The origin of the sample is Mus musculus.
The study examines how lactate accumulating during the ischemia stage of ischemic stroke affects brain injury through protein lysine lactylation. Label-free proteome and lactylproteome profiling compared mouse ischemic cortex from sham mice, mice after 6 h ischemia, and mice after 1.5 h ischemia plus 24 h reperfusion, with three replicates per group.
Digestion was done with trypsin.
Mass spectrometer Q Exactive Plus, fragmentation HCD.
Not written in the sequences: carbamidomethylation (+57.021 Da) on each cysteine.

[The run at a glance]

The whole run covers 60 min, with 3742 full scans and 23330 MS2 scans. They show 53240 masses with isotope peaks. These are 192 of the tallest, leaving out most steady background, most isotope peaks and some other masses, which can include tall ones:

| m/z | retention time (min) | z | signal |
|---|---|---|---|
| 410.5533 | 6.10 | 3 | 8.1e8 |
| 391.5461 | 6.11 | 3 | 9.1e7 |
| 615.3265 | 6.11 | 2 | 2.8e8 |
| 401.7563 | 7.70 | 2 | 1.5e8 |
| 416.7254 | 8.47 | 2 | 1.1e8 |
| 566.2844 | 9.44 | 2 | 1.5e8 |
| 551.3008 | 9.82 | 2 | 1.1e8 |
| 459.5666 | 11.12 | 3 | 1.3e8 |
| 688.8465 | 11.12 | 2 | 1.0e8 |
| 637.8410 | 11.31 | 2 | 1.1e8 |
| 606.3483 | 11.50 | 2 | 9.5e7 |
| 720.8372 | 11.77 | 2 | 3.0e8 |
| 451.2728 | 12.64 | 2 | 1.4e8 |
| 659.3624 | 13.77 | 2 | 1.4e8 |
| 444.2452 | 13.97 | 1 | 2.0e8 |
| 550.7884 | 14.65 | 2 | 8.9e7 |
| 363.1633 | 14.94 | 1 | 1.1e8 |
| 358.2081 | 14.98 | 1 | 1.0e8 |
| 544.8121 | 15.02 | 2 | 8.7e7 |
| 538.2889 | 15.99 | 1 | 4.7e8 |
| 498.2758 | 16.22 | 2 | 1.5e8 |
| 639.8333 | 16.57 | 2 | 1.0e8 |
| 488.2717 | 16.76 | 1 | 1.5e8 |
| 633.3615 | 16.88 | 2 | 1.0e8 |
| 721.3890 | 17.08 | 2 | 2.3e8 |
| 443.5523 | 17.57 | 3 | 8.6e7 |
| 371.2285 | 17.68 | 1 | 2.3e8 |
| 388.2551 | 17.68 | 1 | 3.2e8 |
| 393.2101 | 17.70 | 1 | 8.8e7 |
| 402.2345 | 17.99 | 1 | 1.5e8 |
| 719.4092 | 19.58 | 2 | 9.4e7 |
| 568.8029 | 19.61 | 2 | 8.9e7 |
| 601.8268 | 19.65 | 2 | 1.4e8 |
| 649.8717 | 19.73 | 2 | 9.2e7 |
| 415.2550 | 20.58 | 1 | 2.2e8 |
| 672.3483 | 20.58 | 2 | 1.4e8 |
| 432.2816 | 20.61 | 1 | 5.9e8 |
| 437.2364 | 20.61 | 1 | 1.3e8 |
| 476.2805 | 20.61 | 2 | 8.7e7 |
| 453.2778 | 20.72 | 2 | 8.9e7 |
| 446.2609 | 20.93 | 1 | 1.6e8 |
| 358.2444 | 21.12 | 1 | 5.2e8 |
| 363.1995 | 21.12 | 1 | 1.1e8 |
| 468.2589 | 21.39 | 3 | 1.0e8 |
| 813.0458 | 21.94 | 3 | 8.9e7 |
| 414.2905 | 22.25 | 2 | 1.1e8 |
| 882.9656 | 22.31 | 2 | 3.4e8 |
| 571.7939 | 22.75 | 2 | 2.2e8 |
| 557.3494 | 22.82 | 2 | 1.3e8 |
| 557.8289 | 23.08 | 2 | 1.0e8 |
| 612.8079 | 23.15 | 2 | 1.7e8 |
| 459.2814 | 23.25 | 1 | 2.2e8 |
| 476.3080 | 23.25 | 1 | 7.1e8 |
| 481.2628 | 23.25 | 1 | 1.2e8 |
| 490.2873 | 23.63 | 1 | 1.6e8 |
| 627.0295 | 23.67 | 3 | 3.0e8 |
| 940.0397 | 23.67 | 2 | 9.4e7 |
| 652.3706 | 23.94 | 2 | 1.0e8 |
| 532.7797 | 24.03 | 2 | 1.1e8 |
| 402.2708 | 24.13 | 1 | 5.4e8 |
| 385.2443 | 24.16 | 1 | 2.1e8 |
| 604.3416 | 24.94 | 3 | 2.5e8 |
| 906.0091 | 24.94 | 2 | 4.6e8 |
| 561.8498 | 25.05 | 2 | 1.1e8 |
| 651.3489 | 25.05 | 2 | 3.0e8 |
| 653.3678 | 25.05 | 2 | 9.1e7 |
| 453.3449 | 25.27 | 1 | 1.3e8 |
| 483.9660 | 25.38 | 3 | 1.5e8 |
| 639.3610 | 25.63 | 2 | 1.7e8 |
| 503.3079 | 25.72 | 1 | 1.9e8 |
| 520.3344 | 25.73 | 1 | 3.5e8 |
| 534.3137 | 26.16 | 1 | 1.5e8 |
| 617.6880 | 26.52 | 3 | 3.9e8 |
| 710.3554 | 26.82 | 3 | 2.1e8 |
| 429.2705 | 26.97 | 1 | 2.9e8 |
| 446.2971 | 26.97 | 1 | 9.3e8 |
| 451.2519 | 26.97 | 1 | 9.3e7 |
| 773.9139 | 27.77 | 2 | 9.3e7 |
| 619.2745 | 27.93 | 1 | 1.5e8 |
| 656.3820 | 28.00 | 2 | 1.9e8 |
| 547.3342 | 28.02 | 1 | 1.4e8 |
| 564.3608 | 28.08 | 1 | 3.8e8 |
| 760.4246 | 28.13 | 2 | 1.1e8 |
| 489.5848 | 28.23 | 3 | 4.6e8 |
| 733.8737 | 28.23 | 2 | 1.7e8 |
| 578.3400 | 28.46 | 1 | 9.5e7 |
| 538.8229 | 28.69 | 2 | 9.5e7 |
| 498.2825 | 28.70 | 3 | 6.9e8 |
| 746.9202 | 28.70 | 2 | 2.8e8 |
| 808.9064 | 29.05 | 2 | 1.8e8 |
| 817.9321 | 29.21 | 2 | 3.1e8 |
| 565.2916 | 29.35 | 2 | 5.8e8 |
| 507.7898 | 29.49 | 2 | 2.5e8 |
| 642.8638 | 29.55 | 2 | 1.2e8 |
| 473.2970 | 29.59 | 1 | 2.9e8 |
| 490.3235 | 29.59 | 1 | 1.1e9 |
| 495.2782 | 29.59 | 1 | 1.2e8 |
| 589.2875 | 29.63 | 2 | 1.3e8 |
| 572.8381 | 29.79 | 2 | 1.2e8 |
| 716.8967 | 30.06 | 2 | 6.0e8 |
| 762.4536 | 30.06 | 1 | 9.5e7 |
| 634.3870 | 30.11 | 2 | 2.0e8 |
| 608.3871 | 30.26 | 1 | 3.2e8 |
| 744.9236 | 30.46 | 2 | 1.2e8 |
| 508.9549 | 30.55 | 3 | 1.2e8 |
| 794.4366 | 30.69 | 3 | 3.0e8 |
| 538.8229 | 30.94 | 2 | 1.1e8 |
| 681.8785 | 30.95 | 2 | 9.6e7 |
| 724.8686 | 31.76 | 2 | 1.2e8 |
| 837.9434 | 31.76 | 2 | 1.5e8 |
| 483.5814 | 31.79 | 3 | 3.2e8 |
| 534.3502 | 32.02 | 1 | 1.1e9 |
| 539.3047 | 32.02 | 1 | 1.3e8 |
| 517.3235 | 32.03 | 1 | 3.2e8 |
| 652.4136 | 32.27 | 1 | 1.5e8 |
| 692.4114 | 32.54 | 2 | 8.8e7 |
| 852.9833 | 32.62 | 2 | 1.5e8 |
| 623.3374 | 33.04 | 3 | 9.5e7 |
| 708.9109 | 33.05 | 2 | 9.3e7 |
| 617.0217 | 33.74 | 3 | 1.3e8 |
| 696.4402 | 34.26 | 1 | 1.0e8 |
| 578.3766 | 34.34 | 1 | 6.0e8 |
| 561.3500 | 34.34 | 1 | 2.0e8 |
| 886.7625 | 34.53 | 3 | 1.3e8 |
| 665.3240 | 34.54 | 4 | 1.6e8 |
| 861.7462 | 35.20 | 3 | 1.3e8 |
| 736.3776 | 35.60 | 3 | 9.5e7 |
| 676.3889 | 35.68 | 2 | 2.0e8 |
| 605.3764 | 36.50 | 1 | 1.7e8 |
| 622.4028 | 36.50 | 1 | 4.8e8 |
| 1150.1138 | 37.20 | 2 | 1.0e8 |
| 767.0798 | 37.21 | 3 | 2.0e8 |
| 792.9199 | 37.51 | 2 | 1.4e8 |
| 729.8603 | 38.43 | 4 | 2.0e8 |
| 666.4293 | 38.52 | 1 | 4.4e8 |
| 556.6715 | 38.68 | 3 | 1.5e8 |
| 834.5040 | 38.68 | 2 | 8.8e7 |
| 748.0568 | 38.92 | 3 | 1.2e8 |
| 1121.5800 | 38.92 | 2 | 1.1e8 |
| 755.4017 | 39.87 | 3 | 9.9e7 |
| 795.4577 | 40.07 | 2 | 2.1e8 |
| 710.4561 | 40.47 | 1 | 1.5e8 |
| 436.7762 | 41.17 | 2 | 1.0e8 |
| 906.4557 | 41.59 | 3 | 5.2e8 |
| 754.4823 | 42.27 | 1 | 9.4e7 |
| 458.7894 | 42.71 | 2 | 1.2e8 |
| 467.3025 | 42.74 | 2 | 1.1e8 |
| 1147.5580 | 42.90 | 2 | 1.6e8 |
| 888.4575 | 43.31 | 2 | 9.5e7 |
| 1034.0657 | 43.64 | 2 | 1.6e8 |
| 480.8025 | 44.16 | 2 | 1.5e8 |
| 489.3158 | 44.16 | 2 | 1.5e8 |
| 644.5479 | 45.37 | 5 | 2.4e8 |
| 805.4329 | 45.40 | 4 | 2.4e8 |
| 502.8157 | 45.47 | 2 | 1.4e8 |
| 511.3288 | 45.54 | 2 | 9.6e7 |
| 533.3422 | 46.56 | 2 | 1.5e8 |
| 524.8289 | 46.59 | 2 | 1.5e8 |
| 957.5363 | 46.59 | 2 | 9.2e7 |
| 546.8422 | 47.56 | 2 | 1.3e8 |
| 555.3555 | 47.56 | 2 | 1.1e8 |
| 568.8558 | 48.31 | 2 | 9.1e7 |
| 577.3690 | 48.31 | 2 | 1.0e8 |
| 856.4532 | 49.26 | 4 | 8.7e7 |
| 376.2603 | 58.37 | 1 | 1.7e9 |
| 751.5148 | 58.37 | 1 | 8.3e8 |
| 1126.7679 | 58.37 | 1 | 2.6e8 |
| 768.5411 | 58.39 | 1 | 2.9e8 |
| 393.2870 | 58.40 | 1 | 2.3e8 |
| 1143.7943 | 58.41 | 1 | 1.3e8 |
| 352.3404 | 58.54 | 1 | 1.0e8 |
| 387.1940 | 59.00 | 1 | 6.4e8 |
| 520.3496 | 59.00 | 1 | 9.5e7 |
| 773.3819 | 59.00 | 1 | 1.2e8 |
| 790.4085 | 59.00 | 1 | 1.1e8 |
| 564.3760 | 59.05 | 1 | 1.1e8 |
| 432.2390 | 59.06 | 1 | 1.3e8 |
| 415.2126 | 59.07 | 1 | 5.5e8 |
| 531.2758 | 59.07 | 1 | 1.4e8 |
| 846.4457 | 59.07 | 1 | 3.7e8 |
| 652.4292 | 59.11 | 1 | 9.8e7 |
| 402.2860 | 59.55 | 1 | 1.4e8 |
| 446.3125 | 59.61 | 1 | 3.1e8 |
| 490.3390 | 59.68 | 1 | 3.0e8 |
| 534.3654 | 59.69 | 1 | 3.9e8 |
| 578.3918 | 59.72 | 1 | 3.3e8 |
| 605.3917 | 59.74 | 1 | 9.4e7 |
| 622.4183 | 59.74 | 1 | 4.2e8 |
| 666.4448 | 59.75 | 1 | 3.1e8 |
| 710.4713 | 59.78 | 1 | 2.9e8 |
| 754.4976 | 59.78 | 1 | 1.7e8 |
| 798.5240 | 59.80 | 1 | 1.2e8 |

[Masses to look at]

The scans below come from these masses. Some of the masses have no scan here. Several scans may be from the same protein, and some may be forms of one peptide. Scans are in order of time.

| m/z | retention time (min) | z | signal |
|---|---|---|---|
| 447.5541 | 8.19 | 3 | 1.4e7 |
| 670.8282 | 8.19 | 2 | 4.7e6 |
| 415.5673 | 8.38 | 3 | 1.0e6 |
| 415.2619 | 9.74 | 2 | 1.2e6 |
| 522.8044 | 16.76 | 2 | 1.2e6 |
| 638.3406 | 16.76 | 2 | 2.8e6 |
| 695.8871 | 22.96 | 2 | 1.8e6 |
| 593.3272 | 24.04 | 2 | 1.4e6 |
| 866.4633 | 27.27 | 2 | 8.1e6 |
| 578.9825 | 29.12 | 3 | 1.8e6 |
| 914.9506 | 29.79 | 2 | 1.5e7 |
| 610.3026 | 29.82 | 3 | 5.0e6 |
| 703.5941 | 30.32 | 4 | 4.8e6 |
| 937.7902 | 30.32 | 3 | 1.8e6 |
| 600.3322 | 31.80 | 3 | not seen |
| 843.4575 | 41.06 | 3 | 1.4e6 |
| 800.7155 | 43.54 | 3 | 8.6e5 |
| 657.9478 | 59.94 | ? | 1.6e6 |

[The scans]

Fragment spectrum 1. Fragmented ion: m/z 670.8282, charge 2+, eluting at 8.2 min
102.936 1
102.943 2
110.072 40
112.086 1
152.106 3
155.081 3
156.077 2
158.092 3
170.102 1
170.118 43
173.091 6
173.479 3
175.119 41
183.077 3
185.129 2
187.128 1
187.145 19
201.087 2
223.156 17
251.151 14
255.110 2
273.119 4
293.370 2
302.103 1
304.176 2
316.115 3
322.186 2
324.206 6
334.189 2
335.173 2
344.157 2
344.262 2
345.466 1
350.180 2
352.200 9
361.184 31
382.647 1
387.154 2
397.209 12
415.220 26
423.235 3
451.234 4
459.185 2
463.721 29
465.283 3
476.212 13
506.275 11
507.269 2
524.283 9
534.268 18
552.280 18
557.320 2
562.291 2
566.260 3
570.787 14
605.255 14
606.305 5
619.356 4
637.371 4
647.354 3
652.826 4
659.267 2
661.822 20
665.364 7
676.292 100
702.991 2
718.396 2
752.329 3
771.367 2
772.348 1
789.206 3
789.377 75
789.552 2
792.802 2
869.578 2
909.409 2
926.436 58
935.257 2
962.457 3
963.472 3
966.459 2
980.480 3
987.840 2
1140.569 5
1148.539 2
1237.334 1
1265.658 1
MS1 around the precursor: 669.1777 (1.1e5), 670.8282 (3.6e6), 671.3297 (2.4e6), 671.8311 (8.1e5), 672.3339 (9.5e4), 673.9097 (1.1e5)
Call: EAK(hib)HIAEDADR (prob. 90%)
Source protein: Tropomyosin alpha-1 chain (Tpm1, P58771)
Assignments: imm H = 110.072, imm R-NH3 = 112.086, y(1)-NH3 = 158.092, a(2) = 173.091, y(1) = 175.119, b(2)-H2O = 183.077, int IA = 185.129, b(2) = 201.087, int HI-CO = 223.156, int HI = 251.151, y(2)-NH3 = 273.119, int AED = 316.115, int HIA = 322.186, int K(hib)H-CO = 324.206, y(3)-NH3 = 344.157, int K(hib)H = 352.200, y(3) = 361.184, int AEDA = 387.154, b(3)-H2O = 397.209, b(3) = 415.220, int AK(hib)H = 423.235, int HIAE = 451.234, y(4)-NH3 = 459.185, y(8) 2+ = 463.721, int K(hib)HI = 465.283, y(4) = 476.212, a(4) = 524.283, b(4)-H2O = 534.268, b(4) = 552.280, y(9) 2+ = 570.787, y(5) = 605.255, y(10) 2+ = 606.305, a(5) = 637.371, b(5)-H2O = 647.354, y(6)-NH3 = 659.267, prec-H2O 2+ = 661.822, b(5) = 665.364, y(6) = 676.292, b(6)-H2O = 718.396, y(7)-H2O = 771.367, y(7)-NH3 = 772.348, y(7) = 789.377, y(8)-NH3 = 909.409, y(8) = 926.436, b(8)-H2O = 962.457, b(8) = 980.480, y(9) = 1140.569

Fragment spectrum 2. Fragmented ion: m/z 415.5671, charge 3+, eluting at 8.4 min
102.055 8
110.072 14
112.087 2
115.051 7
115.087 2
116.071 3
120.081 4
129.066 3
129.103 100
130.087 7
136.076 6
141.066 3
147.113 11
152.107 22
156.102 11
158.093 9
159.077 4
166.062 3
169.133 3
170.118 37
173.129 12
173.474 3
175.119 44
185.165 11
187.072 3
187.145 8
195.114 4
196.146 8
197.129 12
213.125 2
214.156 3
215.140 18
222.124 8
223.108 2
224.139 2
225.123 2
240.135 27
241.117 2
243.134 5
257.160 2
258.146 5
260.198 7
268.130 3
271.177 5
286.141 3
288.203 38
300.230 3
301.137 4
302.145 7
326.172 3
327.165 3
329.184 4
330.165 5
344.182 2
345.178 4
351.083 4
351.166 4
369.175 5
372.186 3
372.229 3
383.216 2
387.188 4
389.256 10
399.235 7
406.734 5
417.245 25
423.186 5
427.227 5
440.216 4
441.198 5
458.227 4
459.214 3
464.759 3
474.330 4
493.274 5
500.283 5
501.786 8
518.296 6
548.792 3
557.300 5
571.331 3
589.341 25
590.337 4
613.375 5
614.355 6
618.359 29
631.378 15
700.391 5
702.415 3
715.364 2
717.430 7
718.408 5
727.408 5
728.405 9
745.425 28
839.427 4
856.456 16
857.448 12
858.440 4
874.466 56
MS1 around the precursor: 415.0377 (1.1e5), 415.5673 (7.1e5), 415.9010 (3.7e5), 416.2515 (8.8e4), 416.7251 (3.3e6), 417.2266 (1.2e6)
Call: LEKENK(hib)ELR (prob. 90%)
Source protein: Dynamin-like GTPase OPA1, mitochondrial (Opa1, P58281)
Assignments: imm E = 102.055, imm R-NH3 = 112.087, y(1)-NH3 = 158.093, y(1) = 175.119, a(2) = 215.140, b(2)-H2O = 225.123, b(2) = 243.134, y(2)-NH3 = 271.177, y(2) = 288.203, int EKE-H2O = 369.175, int KEN = 372.186, int EKE = 387.188, y(3)-H2O = 399.235, y(3) = 417.245, int ENK(hib)-H2O = 440.216, int ENK(hib) = 458.227, y(7)-NH3 2+ = 493.274, y(7) 2+ = 501.786, y(8)-H2O 2+ = 557.300, y(4)-NH3 = 614.355, y(4) = 631.378, y(5)-H2O = 727.408, y(5) = 745.425, y(6)-H2O = 856.456, y(6) = 874.466

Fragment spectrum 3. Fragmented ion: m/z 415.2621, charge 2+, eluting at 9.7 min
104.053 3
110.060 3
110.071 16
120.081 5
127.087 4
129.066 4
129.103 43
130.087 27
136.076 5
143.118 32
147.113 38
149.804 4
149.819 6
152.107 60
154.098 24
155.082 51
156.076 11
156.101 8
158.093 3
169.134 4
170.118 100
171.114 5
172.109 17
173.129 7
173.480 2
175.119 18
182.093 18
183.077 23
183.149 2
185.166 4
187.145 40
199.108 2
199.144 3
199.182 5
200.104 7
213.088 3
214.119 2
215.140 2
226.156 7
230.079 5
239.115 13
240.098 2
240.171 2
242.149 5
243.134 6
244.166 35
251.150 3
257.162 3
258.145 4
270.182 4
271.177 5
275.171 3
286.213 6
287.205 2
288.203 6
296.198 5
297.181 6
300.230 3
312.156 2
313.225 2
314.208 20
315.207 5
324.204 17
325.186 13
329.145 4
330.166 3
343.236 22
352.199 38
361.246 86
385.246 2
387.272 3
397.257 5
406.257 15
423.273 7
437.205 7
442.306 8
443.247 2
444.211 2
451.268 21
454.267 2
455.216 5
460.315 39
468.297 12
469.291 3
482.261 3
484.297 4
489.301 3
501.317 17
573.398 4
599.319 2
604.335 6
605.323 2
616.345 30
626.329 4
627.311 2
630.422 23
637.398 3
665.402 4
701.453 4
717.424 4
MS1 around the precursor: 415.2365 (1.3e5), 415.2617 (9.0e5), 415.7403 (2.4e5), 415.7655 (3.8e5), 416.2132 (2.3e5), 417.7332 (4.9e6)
Call: QAGLVK(hib)K (prob. 90%)
Source protein: V-type proton ATPase subunit B, brain isoform (Atp6v1b2, P62814) (or a close relative)
Assignments: y(1)-H2O = 129.103, y(1)-NH3 = 130.087, y(1) = 147.113, a(2) = 172.109, b(2)-H2O = 182.093, b(2)-NH3 = 183.077, b(2) = 200.104, b(3)-H2O = 239.115, b(3)-NH3 = 240.098, int AGL = 242.149, int GLV = 270.182, y(4) 2+ = 287.205, y(2)-H2O = 343.236, b(4)-H2O = 352.199, y(2) = 361.246, prec-H2O 2+ = 406.257, y(3)-H2O = 442.306, b(5)-H2O = 451.268, y(3) = 460.315, y(4) = 573.398, y(5) = 630.422, b(6)-H2O = 665.402, y(6) = 701.453

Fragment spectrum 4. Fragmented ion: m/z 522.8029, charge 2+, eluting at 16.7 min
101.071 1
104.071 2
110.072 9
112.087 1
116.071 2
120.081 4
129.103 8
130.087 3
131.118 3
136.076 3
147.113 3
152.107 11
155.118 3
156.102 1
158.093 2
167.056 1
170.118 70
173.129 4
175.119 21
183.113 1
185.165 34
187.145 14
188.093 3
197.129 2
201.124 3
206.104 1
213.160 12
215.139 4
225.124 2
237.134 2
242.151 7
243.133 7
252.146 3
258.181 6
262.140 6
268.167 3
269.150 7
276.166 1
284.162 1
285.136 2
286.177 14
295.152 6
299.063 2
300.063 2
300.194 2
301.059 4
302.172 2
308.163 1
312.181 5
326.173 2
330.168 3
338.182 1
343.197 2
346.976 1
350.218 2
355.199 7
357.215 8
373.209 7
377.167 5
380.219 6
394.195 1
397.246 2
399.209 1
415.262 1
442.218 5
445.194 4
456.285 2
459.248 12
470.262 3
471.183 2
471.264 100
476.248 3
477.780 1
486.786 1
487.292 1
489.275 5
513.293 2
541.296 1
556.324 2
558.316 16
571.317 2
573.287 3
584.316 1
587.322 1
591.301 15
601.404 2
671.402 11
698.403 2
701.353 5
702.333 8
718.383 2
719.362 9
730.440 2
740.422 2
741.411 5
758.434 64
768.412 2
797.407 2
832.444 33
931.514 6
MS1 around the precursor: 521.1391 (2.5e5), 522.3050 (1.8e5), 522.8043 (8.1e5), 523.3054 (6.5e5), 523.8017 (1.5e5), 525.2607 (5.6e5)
Call: LVLQK(hib)DDK (prob. 90%)
Source protein: Dynamin-like GTPase OPA1, mitochondrial (Opa1, P58281)
Assignments: imm Q = 101.071, y(1)-H2O = 129.103, y(1)-NH3 = 130.087, y(1) = 147.113, a(2) = 185.165, b(2) = 213.160, y(2) = 262.140, y(3) = 377.167, y(4)-H2O = 573.287, y(4) = 591.301, y(5)-H2O = 701.353, y(5)-NH3 = 702.333, y(5) = 719.362, y(6) = 832.444, y(7) = 931.514

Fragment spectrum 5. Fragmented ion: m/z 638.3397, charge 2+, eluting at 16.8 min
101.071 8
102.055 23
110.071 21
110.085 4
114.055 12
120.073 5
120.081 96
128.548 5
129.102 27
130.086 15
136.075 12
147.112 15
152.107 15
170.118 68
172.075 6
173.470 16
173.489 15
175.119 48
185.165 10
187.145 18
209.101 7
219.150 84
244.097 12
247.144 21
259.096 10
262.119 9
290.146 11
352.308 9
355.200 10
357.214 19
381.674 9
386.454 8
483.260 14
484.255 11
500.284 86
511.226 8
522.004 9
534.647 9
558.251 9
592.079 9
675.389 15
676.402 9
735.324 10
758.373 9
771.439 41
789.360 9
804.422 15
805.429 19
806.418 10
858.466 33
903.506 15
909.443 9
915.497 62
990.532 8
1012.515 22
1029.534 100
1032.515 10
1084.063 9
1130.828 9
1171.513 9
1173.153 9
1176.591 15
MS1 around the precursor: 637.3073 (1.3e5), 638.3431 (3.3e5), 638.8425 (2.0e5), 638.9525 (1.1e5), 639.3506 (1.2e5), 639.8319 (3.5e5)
Call: VFNGSGK(hib)PIDR (prob. 90%)
Source protein: V-type proton ATPase subunit B, brain isoform (Atp6v1b2, P62814)
Assignments: imm F = 120.081, y(1) = 175.119, a(2) = 219.150, b(2) = 247.144, int FN = 262.119, y(2) = 290.146, y(4)-NH3 = 483.260, y(4) = 500.284, b(7)-H2O = 758.373, y(6) = 771.439, y(7) = 858.466, y(8) = 915.497, y(9)-NH3 = 1012.515, y(9) = 1029.534, y(10) = 1176.591

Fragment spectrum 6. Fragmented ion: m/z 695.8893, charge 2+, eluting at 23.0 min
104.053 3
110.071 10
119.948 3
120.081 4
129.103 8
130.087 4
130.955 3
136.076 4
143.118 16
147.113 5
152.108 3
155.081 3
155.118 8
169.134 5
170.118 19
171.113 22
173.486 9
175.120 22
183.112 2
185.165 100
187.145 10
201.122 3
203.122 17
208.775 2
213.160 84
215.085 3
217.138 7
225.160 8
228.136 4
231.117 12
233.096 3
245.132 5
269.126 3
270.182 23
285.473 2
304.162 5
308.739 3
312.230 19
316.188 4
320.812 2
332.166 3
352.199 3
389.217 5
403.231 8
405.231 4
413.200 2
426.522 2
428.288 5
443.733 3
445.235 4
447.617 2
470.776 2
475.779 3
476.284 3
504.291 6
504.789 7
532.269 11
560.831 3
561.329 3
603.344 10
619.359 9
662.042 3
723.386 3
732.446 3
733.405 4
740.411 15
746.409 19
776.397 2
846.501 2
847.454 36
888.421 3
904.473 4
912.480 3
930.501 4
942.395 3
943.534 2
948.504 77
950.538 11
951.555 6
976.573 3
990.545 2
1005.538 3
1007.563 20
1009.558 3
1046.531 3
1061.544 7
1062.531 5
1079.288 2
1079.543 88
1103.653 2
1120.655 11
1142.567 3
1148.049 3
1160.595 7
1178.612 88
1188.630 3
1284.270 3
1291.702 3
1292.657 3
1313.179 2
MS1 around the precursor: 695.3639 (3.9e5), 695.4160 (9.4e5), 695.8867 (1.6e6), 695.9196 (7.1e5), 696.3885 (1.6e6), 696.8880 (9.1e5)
Call: VIVMTTK(hib)EVER (prob. 90%)
Source protein: Tyrosine-protein phosphatase non-receptor type 11 (Ptpn11, P35235)
Assignments: imm M = 104.053, y(1) = 175.120, a(2) = 185.165, int VM-CO = 203.122, b(2) = 213.160, int MT-H2O = 215.085, int VM = 231.117, int MT = 233.096, y(2) = 304.162, b(3) = 312.230, int TK(hib) = 316.188, int VMT = 332.166, y(3) = 403.231, y(4) = 532.269, y(5) = 746.409, y(6) = 847.454, y(7)-H2O = 930.501, y(7) = 948.504, y(8) = 1079.543, y(9)-H2O = 1160.595, y(9) = 1178.612, y(10) = 1291.702

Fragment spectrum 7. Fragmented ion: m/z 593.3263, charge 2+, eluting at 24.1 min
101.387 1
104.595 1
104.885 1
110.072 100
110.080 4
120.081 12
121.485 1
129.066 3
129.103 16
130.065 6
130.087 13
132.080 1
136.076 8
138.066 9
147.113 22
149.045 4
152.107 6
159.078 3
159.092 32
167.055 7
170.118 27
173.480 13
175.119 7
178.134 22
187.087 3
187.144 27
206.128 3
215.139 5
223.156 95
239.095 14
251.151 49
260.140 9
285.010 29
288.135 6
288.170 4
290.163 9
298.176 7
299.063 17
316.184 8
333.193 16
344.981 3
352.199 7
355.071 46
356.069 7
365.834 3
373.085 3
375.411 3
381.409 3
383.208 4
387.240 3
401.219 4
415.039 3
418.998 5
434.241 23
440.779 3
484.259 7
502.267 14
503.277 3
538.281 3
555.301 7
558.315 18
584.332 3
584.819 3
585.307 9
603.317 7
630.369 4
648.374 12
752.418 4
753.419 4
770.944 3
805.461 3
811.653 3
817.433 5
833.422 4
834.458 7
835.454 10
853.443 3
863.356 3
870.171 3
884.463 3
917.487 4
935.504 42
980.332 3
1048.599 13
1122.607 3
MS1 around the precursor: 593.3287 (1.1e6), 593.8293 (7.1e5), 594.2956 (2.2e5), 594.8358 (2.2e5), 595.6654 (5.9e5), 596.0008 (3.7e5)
Call: HITWK(hib)TWK (prob. 90%)
Source protein: NIF3-like protein 1 (Nif3l1, Q9EQ80)
Assignments: imm H = 110.072, y(1)-H2O = 129.103, y(1)-NH3 = 130.087, y(1) = 147.113, imm W = 159.092, int IT-CO = 187.144, int IT = 215.139, a(2) = 223.156, b(2) = 251.151, int TW-CO = 260.140, int TW = 288.135, y(2) = 333.193, b(3) = 352.199, int WK(hib) = 401.219, y(3) = 434.241, int TWK(hib)-H2O = 484.259, int TWK(hib) = 502.267, b(4) = 538.281, prec-NH3 2+ = 584.819, int TWK(hib)T = 603.317, y(4)-H2O = 630.369, y(4) = 648.374, b(5) = 752.418, y(5)-NH3 = 817.433, y(5) = 834.458, b(6)-H2O = 835.454, y(6)-H2O = 917.487, y(6) = 935.504, y(7) = 1048.599

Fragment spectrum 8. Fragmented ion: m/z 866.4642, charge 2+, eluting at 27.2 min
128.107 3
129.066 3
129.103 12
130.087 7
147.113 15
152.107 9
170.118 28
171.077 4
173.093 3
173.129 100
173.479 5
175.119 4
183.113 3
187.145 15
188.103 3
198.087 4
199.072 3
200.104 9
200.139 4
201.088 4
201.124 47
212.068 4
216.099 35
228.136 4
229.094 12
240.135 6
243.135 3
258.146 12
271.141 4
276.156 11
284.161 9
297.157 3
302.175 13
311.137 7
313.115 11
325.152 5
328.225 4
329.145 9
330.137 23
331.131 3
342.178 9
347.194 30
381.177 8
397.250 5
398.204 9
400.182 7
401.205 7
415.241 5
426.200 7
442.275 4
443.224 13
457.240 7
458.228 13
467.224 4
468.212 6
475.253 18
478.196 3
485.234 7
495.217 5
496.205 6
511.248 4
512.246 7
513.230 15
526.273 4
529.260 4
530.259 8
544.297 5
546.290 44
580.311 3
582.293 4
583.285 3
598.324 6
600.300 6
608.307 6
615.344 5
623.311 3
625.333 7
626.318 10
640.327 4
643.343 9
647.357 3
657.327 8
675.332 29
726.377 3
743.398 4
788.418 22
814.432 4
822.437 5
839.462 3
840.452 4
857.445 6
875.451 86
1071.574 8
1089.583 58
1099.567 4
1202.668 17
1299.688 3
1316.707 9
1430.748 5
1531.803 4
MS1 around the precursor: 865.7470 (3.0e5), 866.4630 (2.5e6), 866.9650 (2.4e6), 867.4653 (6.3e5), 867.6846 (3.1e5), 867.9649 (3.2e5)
Call: TVTNNLK(hib)SLEAQAEK (prob. 90%)
Source protein: Tropomyosin alpha-1 chain (Tpm1, P58771)
Assignments: y(1)-H2O = 129.103, y(1)-NH3 = 130.087, y(1) = 147.113, int EA-CO = 173.093, a(2) = 173.129, b(2)-H2O = 183.113, int TN-CO = 188.103, int TN-H2O = 198.087, int AQ = 200.104, int NL-CO = 200.139, int EA = 201.088, b(2) = 201.124, int TN = 216.099, int NL = 228.136, int NN = 229.094, int LE = 243.135, y(2)-H2O = 258.146, int AQA = 271.141, y(2) = 276.156, b(3)-H2O = 284.161, b(3) = 302.175, int EAQ-H2O = 311.137, int LK(hib) = 328.225, int EAQ = 329.145, int NNL = 342.178, y(3) = 347.194, b(4)-H2O = 398.204, int EAQA = 400.182, int SLEA = 401.205, int TNNL = 443.224, y(4)-H2O = 457.240, y(4)-NH3 = 458.228, y(4) = 475.253, b(5)-H2O = 512.246, b(5)-NH3 = 513.230, y(5)-NH3 = 529.260, b(5) = 530.259, int K(hib)SLE = 544.297, y(5) = 546.290, a(6) = 615.344, b(6)-H2O = 625.333, b(6)-NH3 = 626.318, b(6) = 643.343, y(6)-H2O = 657.327, y(6) = 675.332, y(7) = 788.418, b(7)-H2O = 839.462, b(7)-NH3 = 840.452, y(8) = 875.451, y(9)-H2O = 1071.574, y(9) = 1089.583, y(10) = 1202.668, y(11)-NH3 = 1299.688, y(11) = 1316.707, y(12) = 1430.748, y(13) = 1531.803

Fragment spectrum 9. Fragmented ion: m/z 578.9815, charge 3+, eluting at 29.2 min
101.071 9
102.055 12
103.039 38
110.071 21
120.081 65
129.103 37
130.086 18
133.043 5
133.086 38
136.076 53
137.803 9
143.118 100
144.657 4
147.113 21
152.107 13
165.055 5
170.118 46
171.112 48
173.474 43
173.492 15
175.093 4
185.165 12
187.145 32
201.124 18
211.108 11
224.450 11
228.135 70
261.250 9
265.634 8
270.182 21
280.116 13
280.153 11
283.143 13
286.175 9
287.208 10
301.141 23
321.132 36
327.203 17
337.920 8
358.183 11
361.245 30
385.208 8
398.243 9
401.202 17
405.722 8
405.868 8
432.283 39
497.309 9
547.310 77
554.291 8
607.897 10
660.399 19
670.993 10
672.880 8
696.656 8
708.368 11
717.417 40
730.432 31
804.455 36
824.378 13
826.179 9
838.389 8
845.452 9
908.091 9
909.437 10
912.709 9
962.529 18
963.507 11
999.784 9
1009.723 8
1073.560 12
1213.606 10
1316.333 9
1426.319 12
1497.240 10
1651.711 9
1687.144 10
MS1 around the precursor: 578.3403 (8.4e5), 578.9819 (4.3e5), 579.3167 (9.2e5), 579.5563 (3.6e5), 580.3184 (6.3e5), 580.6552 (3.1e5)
Call: AVVQVFEGTSGIDAK(hib)K (prob. 90%)
Source protein: V-type proton ATPase subunit B, brain isoform (Atp6v1b2, P62814)
Assignments: imm Q = 101.071, imm E = 102.055, imm F = 120.081, y(1)-H2O = 129.103, y(1)-NH3 = 130.086, a(2) = 143.118, y(1) = 147.113, b(2) = 171.112, b(3) = 270.182, int VVQ = 327.203, y(2) = 361.245, b(4) = 398.243, int DAK(hib) = 401.202, y(3) = 432.283, b(5) = 497.309, y(4) = 547.310, y(5) = 660.399, y(6) = 717.417, y(7) = 804.455, y(9) = 962.529, y(10)-H2O = 1073.560

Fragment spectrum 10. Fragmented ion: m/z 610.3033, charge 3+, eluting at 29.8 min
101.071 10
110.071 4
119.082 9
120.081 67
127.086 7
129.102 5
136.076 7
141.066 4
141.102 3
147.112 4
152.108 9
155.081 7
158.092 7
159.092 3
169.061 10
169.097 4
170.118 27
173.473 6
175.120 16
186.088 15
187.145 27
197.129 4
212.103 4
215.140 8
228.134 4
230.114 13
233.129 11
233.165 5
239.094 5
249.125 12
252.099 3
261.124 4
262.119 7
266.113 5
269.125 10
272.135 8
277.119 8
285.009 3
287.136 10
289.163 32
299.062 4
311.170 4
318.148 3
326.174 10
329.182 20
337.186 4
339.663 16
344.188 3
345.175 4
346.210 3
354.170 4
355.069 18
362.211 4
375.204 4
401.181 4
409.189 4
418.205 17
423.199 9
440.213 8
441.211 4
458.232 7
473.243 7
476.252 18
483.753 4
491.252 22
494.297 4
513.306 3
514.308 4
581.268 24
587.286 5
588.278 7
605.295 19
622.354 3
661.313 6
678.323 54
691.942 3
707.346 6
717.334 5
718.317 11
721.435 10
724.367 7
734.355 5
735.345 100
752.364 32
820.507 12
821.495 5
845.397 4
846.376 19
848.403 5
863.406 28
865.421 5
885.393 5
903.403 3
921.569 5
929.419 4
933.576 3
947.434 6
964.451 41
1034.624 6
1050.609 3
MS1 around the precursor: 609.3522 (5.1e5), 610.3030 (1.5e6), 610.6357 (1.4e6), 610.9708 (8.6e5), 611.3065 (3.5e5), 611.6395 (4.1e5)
Call: FEK(hib)NFITQGPYENR (prob. 90%)
Source protein: V-type proton ATPase subunit B, brain isoform (Atp6v1b2, P62814) (or a close relative)
Assignments: imm Q = 101.071, imm F = 120.081, int GP-CO = 127.086, imm Y = 136.076, int GP = 155.081, y(1)-NH3 = 158.092, y(1) = 175.120, int QG = 186.088, int IT-CO = 187.145, int IT-H2O = 197.129, int TQ-H2O = 212.103, int IT = 215.140, int TQ = 230.114, int PY-CO = 233.129, a(2) = 249.125, int PY = 261.124, int NF = 262.119, int TQG-H2O = 269.125, y(2)-NH3 = 272.135, b(2) = 277.119, int TQG = 287.136, y(2) = 289.163, int GPY = 318.148, int K(hib)N = 329.182, y(5) 2+ = 339.663, int FIT = 362.211, int NFI = 375.204, y(3)-NH3 = 401.181, y(3) = 418.205, y(7)-H2O 2+ = 423.199, b(3)-H2O = 473.243, int K(hib)NF = 476.252, b(7) 2+ = 483.753, b(3) = 491.252, y(4) = 581.268, b(4)-H2O = 587.286, b(4) = 605.295, y(11)-NH3 2+ = 661.313, y(5) = 678.323, y(6)-H2O = 717.334, y(6)-NH3 = 718.317, a(5) = 724.367, b(5)-H2O = 734.355, y(6) = 735.345, b(5) = 752.364, y(7)-H2O = 845.397, y(7)-NH3 = 846.376, y(7) = 863.406, y(8) = 964.451

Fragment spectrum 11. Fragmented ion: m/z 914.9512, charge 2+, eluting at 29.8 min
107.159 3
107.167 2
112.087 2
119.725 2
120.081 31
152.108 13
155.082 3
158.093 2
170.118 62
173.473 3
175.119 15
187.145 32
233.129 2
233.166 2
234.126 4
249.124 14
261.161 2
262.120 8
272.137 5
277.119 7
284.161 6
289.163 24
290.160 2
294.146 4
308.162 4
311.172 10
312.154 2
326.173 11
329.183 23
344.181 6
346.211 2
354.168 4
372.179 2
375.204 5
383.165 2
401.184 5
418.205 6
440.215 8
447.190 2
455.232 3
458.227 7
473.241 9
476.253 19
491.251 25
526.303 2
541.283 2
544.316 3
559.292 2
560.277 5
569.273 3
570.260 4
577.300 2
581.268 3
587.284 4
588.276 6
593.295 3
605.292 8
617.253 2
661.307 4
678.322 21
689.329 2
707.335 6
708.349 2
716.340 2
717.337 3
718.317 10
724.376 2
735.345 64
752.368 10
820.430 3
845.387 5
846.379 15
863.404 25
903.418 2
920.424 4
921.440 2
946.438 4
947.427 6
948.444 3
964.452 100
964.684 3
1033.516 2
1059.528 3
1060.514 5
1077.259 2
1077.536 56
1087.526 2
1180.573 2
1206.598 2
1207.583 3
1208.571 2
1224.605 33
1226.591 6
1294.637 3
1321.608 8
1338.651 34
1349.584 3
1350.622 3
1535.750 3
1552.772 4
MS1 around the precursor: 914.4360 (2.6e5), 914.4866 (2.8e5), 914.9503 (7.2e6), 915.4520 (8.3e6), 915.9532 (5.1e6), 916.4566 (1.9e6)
Same neutral mass as scan 10, at another charge and at about the same time. Recurring here: that scan's y(1), y(2), y(3), y(4), y(5), y(6), y(7) and y(8).
Call: FEK(hib)NFITQGPYENR (prob. 90%)
Source protein: V-type proton ATPase subunit B, brain isoform (Atp6v1b2, P62814) (or a close relative)
Assignments: imm R-NH3 = 112.087, imm F = 120.081, int GP = 155.082, y(1)-NH3 = 158.093, y(1) = 175.119, int FI-CO = 233.166, int NF-CO = 234.126, a(2) = 249.124, int FI = 261.161, int NF = 262.120, y(2)-NH3 = 272.137, b(2) = 277.119, y(2) = 289.163, int EK(hib)-H2O = 326.173, int K(hib)N = 329.183, int EK(hib) = 344.181, int NFI = 375.204, y(3) = 418.205, int EK(hib)N-H2O = 440.215, int GPYE = 447.190, int EK(hib)N = 458.227, b(3)-H2O = 473.241, int K(hib)NF = 476.253, b(3) = 491.251, a(4) = 577.300, y(4) = 581.268, b(4)-H2O = 587.284, b(4) = 605.292, y(5) = 678.322, y(6)-H2O = 717.337, y(6)-NH3 = 718.317, y(6) = 735.345, b(5) = 752.368, y(7)-H2O = 845.387, y(7)-NH3 = 846.379, y(7) = 863.404, y(8)-H2O = 946.438, y(8)-NH3 = 947.427, y(8) = 964.452, y(9)-H2O = 1059.528, y(9)-NH3 = 1060.514, y(9) = 1077.536, y(10)-H2O = 1206.598, y(10)-NH3 = 1207.583, y(10) = 1224.605, y(11) = 1338.651, y(12)-NH3 = 1535.750, y(12) = 1552.772

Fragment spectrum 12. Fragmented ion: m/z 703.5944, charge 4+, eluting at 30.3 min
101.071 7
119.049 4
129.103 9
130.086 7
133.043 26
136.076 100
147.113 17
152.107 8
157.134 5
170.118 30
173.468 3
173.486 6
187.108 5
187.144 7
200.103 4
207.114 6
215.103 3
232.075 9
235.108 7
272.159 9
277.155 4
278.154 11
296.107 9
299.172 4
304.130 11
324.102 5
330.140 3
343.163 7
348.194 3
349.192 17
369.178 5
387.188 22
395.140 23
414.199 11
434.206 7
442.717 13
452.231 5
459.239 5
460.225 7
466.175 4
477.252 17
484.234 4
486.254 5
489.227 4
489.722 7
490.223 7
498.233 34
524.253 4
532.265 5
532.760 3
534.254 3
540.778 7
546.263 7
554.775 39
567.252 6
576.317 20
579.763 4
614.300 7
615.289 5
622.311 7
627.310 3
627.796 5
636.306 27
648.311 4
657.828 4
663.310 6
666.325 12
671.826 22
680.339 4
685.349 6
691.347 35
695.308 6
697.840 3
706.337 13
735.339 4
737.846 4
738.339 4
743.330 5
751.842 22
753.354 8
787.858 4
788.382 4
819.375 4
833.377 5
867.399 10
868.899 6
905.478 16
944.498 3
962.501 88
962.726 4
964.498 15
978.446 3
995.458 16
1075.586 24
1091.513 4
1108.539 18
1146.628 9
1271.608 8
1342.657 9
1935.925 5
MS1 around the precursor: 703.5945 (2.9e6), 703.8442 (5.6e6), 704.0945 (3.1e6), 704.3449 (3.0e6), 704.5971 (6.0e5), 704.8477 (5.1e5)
Call: KDHADVSNQLYACYAIGK(hib)DVQAMK (prob. 90%)
Source protein: V-type proton ATPase subunit B, brain isoform (Atp6v1b2, P62814)
Assignments: imm Q = 101.071, y(1)-H2O = 129.103, y(1)-NH3 = 130.086, imm C(cam) = 133.043, imm Y = 136.076, y(1) = 147.113, int VS = 187.108, int QA = 200.103, int YA-CO = 207.114, int DV = 215.103, int AC = 232.075, int YA = 235.108, int GK(hib) = 272.159, int LY = 277.155, y(2) = 278.154, int CY-CO = 296.107, int VQA = 299.172, int CY = 324.102, int SNQ = 330.140, int DVQ = 343.163, int LYA = 348.194, y(3) = 349.192, int GK(hib)D = 387.188, int YAC = 395.140, int DVQA = 414.199, b(8) 2+ = 434.206, b(4) = 452.231, y(4)-H2O = 459.239, y(4)-NH3 = 460.225, int ACYA = 466.175, y(4) = 477.252, int GK(hib)DV = 486.254, b(9)-H2O 2+ = 489.227, b(9)-NH3 2+ = 489.722, b(9)-NH3 2+ isotope = 490.223, b(9) 2+ = 498.233, b(10)-NH3 2+ = 546.263, b(10) 2+ = 554.775, b(5) = 567.252, y(5) = 576.317, b(11)-H2O 2+ = 627.310, b(11)-NH3 2+ = 627.796, b(11) 2+ = 636.306, b(6)-H2O = 648.311, b(12)-NH3 2+ = 663.310, b(6) = 666.325, b(12) 2+ = 671.826, y(6) = 691.347, b(7)-H2O = 735.339, b(13)-NH3 2+ = 743.330, b(13) 2+ = 751.842, b(7) = 753.354, b(14) 2+ = 833.377, b(8) = 867.399, b(15) 2+ = 868.899, y(7) = 905.478, y(8)-H2O = 944.498, y(8) = 962.501, b(9)-NH3 = 978.446, b(9) = 995.458, y(9) = 1075.586, b(10)-NH3 = 1091.513, b(10) = 1108.539, y(10) = 1146.628, b(11) = 1271.608, b(12) = 1342.657

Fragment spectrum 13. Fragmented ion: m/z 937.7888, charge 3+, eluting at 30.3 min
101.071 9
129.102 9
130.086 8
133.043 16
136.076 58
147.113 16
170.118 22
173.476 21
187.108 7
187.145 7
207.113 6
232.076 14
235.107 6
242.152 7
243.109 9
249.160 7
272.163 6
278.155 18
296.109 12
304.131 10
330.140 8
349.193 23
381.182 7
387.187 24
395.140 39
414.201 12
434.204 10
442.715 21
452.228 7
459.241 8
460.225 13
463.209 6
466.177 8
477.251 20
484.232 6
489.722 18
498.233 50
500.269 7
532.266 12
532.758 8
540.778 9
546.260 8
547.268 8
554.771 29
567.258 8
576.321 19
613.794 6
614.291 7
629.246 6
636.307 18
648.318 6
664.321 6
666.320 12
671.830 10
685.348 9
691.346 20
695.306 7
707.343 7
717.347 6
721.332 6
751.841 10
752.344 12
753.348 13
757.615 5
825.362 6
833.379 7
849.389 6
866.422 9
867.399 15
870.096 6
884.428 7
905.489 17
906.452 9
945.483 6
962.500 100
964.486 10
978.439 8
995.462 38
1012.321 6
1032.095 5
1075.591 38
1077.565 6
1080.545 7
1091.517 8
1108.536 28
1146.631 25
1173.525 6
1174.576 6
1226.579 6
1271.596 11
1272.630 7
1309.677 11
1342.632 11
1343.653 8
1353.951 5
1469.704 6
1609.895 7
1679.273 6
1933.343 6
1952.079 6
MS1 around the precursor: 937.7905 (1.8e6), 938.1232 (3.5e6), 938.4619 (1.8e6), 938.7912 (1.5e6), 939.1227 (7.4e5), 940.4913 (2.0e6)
Same neutral mass as scan 12, in a different charge state and at about the same time. Shared peaks include that scan's y(3), y(4), y(5), y(6), y(7), y(8), y(9) and y(10).
Call: KDHADVSNQLYACYAIGK(hib)DVQAMK (prob. 90%)
Source protein: V-type proton ATPase subunit B, brain isoform (Atp6v1b2, P62814)
Assignments: imm Q = 101.071, y(1)-H2O = 129.102, y(1)-NH3 = 130.086, imm C(cam) = 133.043, imm Y = 136.076, y(1) = 147.113, int VS = 187.108, int YA-CO = 207.113, int AC = 232.076, int YA = 235.107, int QL = 242.152, int NQ = 243.109, int GK(hib) = 272.163, y(2) = 278.155, int SNQ = 330.140, y(3) = 349.193, b(3) = 381.182, int GK(hib)D = 387.187, int YAC = 395.140, int DVQA = 414.201, b(8) 2+ = 434.204, b(4) = 452.228, y(4)-H2O = 459.241, y(4)-NH3 = 460.225, int ACYA = 466.177, y(4) = 477.251, b(9)-NH3 2+ = 489.722, b(9) 2+ = 498.233, b(10)-NH3 2+ = 546.260, b(10) 2+ = 554.771, b(5) = 567.258, y(5) = 576.321, b(11) 2+ = 636.307, b(6)-H2O = 648.318, b(6) = 666.320, b(12) 2+ = 671.830, y(6) = 691.346, b(13) 2+ = 751.841, b(13) 2+ isotope = 752.344, b(7) = 753.348, b(14) 2+ = 833.379, b(8)-H2O = 849.389, b(8) = 867.399, y(7) = 905.489, y(8)-NH3 = 945.483, y(8) = 962.500, y(16)-NH3 2+ = 964.486, b(9)-NH3 = 978.439, b(9) = 995.462, y(9) = 1075.591, a(10) = 1080.545, b(10)-NH3 = 1091.517, b(10) = 1108.536, y(10) = 1146.631, b(11) = 1271.596, y(11) = 1309.677, b(12) = 1342.632, y(12) = 1469.704

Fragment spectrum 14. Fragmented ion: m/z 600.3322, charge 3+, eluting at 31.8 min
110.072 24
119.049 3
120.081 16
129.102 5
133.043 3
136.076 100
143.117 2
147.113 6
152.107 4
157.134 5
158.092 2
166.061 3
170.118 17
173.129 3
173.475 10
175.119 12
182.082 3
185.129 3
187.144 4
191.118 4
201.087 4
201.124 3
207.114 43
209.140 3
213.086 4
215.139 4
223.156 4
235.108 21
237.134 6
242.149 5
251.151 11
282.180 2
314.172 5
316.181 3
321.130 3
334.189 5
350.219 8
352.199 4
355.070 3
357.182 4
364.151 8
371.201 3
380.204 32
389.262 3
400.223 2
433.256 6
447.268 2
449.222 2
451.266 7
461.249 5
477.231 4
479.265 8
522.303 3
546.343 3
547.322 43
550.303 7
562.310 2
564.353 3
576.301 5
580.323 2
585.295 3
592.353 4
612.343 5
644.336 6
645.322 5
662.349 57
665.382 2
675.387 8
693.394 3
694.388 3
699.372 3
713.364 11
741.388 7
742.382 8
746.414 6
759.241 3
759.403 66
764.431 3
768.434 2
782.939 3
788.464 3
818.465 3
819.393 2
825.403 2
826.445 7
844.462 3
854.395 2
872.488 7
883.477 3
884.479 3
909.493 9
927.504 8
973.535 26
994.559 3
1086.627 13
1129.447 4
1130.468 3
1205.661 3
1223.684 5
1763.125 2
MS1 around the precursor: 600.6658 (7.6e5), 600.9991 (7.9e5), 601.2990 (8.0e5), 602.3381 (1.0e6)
Call: YAEIVHLTLPDGTK(hib)R (prob. 90%)
Source protein: V-type proton ATPase subunit B, brain isoform (Atp6v1b2, P62814)
Assignments: imm H = 110.072, imm Y = 136.076, y(1)-NH3 = 158.092, y(1) = 175.119, int LT-CO = 187.144, int AE = 201.087, a(2) = 207.114, int VH-CO = 209.140, int PD = 213.086, int LT = 215.139, int HL-CO = 223.156, b(2) = 235.108, int VH = 237.134, int HL = 251.151, int AEI = 314.172, int HLT-H2O = 334.189, int IVH = 350.219, int HLT = 352.199, b(6) 2+ = 357.182, b(3) = 364.151, y(6)-H2O 2+ = 371.201, y(6) 2+ = 380.204, int VHLT = 451.266, b(4) = 477.231, int EIVH = 479.265, y(4) = 547.322, b(5) = 576.301, y(10) 2+ = 612.343, y(5)-H2O = 644.336, y(5)-NH3 = 645.322, y(5) = 662.349, b(6) = 713.364, y(6)-H2O = 741.388, y(6)-NH3 = 742.382, y(6) = 759.403, y(13) 2+ = 782.939, y(14) 2+ = 818.465, b(7) = 826.445, y(7) = 872.488, b(8)-H2O = 909.493, b(8) = 927.504, y(8) = 973.535, y(9) = 1086.627, y(10)-H2O = 1205.661, y(10) = 1223.684

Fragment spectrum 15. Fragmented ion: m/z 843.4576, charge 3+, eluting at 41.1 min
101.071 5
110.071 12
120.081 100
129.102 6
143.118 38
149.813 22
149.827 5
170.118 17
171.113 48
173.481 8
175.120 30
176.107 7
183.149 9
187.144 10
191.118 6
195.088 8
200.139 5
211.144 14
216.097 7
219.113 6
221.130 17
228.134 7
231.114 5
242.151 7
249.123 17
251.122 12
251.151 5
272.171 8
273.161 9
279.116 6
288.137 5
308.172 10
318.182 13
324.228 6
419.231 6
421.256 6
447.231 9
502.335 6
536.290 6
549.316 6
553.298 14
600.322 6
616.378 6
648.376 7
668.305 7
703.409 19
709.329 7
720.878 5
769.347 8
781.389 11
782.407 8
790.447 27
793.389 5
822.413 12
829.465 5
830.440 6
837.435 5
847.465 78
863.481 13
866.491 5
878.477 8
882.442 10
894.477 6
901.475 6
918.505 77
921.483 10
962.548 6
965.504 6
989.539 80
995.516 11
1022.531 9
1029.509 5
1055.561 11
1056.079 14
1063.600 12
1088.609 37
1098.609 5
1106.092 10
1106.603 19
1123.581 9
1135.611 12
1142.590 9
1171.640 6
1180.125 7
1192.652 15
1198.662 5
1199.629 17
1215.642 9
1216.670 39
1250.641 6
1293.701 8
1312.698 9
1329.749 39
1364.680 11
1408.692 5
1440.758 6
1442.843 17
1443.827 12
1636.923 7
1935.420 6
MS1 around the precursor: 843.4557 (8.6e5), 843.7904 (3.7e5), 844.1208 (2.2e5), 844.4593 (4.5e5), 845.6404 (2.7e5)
Call: VAFTGSTEVGHLIQVAAGSSNLK(hib)R (prob. 90%)
Source protein: Aldehyde dehydrogenase, mitochondrial (Aldh2, P47738)
Assignments: imm Q = 101.071, imm H = 110.071, imm F = 120.081, a(2) = 143.118, b(2) = 171.113, y(1) = 175.120, int AF-CO = 191.118, int GH = 195.088, int QV-CO = 200.139, int AGS = 216.097, int AF = 219.113, int FT-CO = 221.130, int QV = 228.134, int FT-H2O = 231.114, int IQ = 242.151, int FT = 249.123, int HL = 251.151, int GHL = 308.172, b(3) = 318.182, b(4) = 419.231, int GHLI = 421.256, y(3) = 502.335, y(10)-NH3 2+ = 536.290, y(11)-NH3 2+ = 600.322, y(4) = 616.378, y(5) = 703.409, b(14) 2+ = 720.878, y(6) = 790.447, y(7)-H2O = 829.465, y(7)-NH3 = 830.440, y(7) = 847.465, y(8)-NH3 = 901.475, y(8) = 918.505, y(9) = 989.539, y(20) 2+ = 1055.561, y(10) = 1088.609, y(21) 2+ = 1106.092, y(11)-H2O = 1198.662, y(11) = 1216.670, b(13) = 1312.698, y(12) = 1329.749, b(14) = 1440.758, y(13) = 1442.843, y(15) = 1636.923

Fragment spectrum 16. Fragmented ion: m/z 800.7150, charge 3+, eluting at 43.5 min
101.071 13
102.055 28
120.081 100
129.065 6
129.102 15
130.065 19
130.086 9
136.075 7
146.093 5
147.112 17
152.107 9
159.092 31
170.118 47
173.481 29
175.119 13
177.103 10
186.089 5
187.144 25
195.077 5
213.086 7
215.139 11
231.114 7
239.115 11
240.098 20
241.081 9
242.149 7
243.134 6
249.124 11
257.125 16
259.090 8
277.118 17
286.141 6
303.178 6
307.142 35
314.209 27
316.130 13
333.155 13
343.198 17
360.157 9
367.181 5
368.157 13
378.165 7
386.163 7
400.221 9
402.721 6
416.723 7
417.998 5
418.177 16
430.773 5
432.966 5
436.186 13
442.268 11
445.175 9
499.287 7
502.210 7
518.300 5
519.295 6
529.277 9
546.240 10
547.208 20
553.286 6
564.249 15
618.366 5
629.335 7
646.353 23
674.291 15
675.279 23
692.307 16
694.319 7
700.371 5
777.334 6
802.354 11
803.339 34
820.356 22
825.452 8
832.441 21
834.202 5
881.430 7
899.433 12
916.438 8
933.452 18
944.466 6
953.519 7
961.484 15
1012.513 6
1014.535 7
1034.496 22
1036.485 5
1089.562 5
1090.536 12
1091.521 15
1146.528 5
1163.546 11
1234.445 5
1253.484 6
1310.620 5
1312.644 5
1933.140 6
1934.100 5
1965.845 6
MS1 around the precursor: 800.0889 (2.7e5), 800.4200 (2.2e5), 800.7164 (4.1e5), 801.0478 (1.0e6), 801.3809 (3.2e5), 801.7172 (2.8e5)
Call: VK(hib)QGFWEEFETLQQQECK (prob. 85%)
Source protein: Tyrosine-protein phosphatase non-receptor type 11 (Ptpn11, P35235)
Assignments: imm Q = 101.071, imm E = 102.055, imm F = 120.081, y(1)-H2O = 129.102, y(1)-NH3 = 130.086, y(1) = 147.112, imm W = 159.092, int QG = 186.089, int TL-CO = 187.144, int TL = 215.139, int LQ = 242.149, int EF-CO = 249.124, int QQ = 257.125, int EF = 277.118, y(2) = 307.142, b(2) = 314.209, int WE = 316.130, int QGF = 333.155, int K(hib)Q = 343.198, int FET-H2O = 360.157, int FET = 378.165, int K(hib)QG = 400.221, b(6) 2+ = 416.723, y(3)-H2O = 418.177, y(3) = 436.186, b(3) = 442.268, int WEE = 445.175, b(4) = 499.287, y(4)-H2O = 546.240, y(4)-NH3 = 547.208, y(4) = 564.249, a(5) = 618.366, b(5)-NH3 = 629.335, b(5) = 646.353, y(5)-H2O = 674.291, y(5)-NH3 = 675.279, y(5) = 692.307, y(6)-H2O = 802.354, y(6)-NH3 = 803.339, y(6) = 820.356, b(6) = 832.441, y(7) = 933.452, b(7)-NH3 = 944.466, b(7) = 961.484, y(8) = 1034.496, b(8) = 1090.536, y(9)-NH3 = 1146.528, y(9) = 1163.546, y(10) = 1310.620

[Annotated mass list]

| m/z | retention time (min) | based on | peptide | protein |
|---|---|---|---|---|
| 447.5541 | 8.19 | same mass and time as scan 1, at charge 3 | EAK(hib)HIAEDADR | Tpm1 |
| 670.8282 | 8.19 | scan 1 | EAK(hib)HIAEDADR | Tpm1 |
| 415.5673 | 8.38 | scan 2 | LEKENK(hib)ELR | Opa1 |
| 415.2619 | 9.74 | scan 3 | QAGLVK(hib)K | Atp6v1b2 (or a close relative) |
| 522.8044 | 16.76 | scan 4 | LVLQK(hib)DDK | Opa1 |
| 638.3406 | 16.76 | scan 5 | VFNGSGK(hib)PIDR | Atp6v1b2 |
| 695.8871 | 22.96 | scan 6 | VIVMTTK(hib)EVER | Ptpn11 |
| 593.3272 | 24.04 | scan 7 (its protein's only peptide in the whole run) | HITWK(hib)TWK | Nif3l1 (rests on one peptide) |
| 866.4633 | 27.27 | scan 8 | TVTNNLK(hib)SLEAQAEK | Tpm1 |
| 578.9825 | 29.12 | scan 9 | AVVQVFEGTSGIDAK(hib)K | Atp6v1b2 |
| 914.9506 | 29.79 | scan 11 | FEK(hib)NFITQGPYENR | Atp6v1b2 (or a close relative) |
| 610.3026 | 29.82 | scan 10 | FEK(hib)NFITQGPYENR | Atp6v1b2 (or a close relative) |
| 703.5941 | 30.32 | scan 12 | KDHADVSNQLYACYAIGK(hib)DVQAMK | Atp6v1b2 |
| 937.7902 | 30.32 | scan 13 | KDHADVSNQLYACYAIGK(hib)DVQAMK | Atp6v1b2 |
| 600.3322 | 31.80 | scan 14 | YAEIVHLTLPDGTK(hib)R | Atp6v1b2 |
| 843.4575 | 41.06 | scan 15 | VAFTGSTEVGHLIQVAAGSSNLK(hib)R | Aldh2 |
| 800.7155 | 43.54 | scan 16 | VK(hib)QGFWEEFETLQQQECK | Ptpn11 |
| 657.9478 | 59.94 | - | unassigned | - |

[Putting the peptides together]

- Scans 1 and 8: 2 peptides of Tropomyosin alpha-1 chain (Tpm1, P58771). These scans cover residues 150-160 and 199-213 of its 284 residues.
- Scans 2 and 4: 2 peptides of Dynamin-like GTPase OPA1, mitochondrial (Opa1, P58281). These scans cover residues 236-244 and 246-253 of its 960 residues.
- Scans 3, 5, 9, 10, 11, 12, 13 and 14: 6 peptides of V-type proton ATPase subunit B, brain isoform (Atp6v1b2, P62814). These scans cover residues 68-82, 94-109, 131-141, 209-215, 413-436 and 458-471 of its 511 residues. 2 of the peptides could also come from a close relative.
- Scans 6 and 16: 2 peptides of Tyrosine-protein phosphatase non-receptor type 11 (Ptpn11, P35235). These scans cover residues 243-260 and 352-362 of its 593 residues.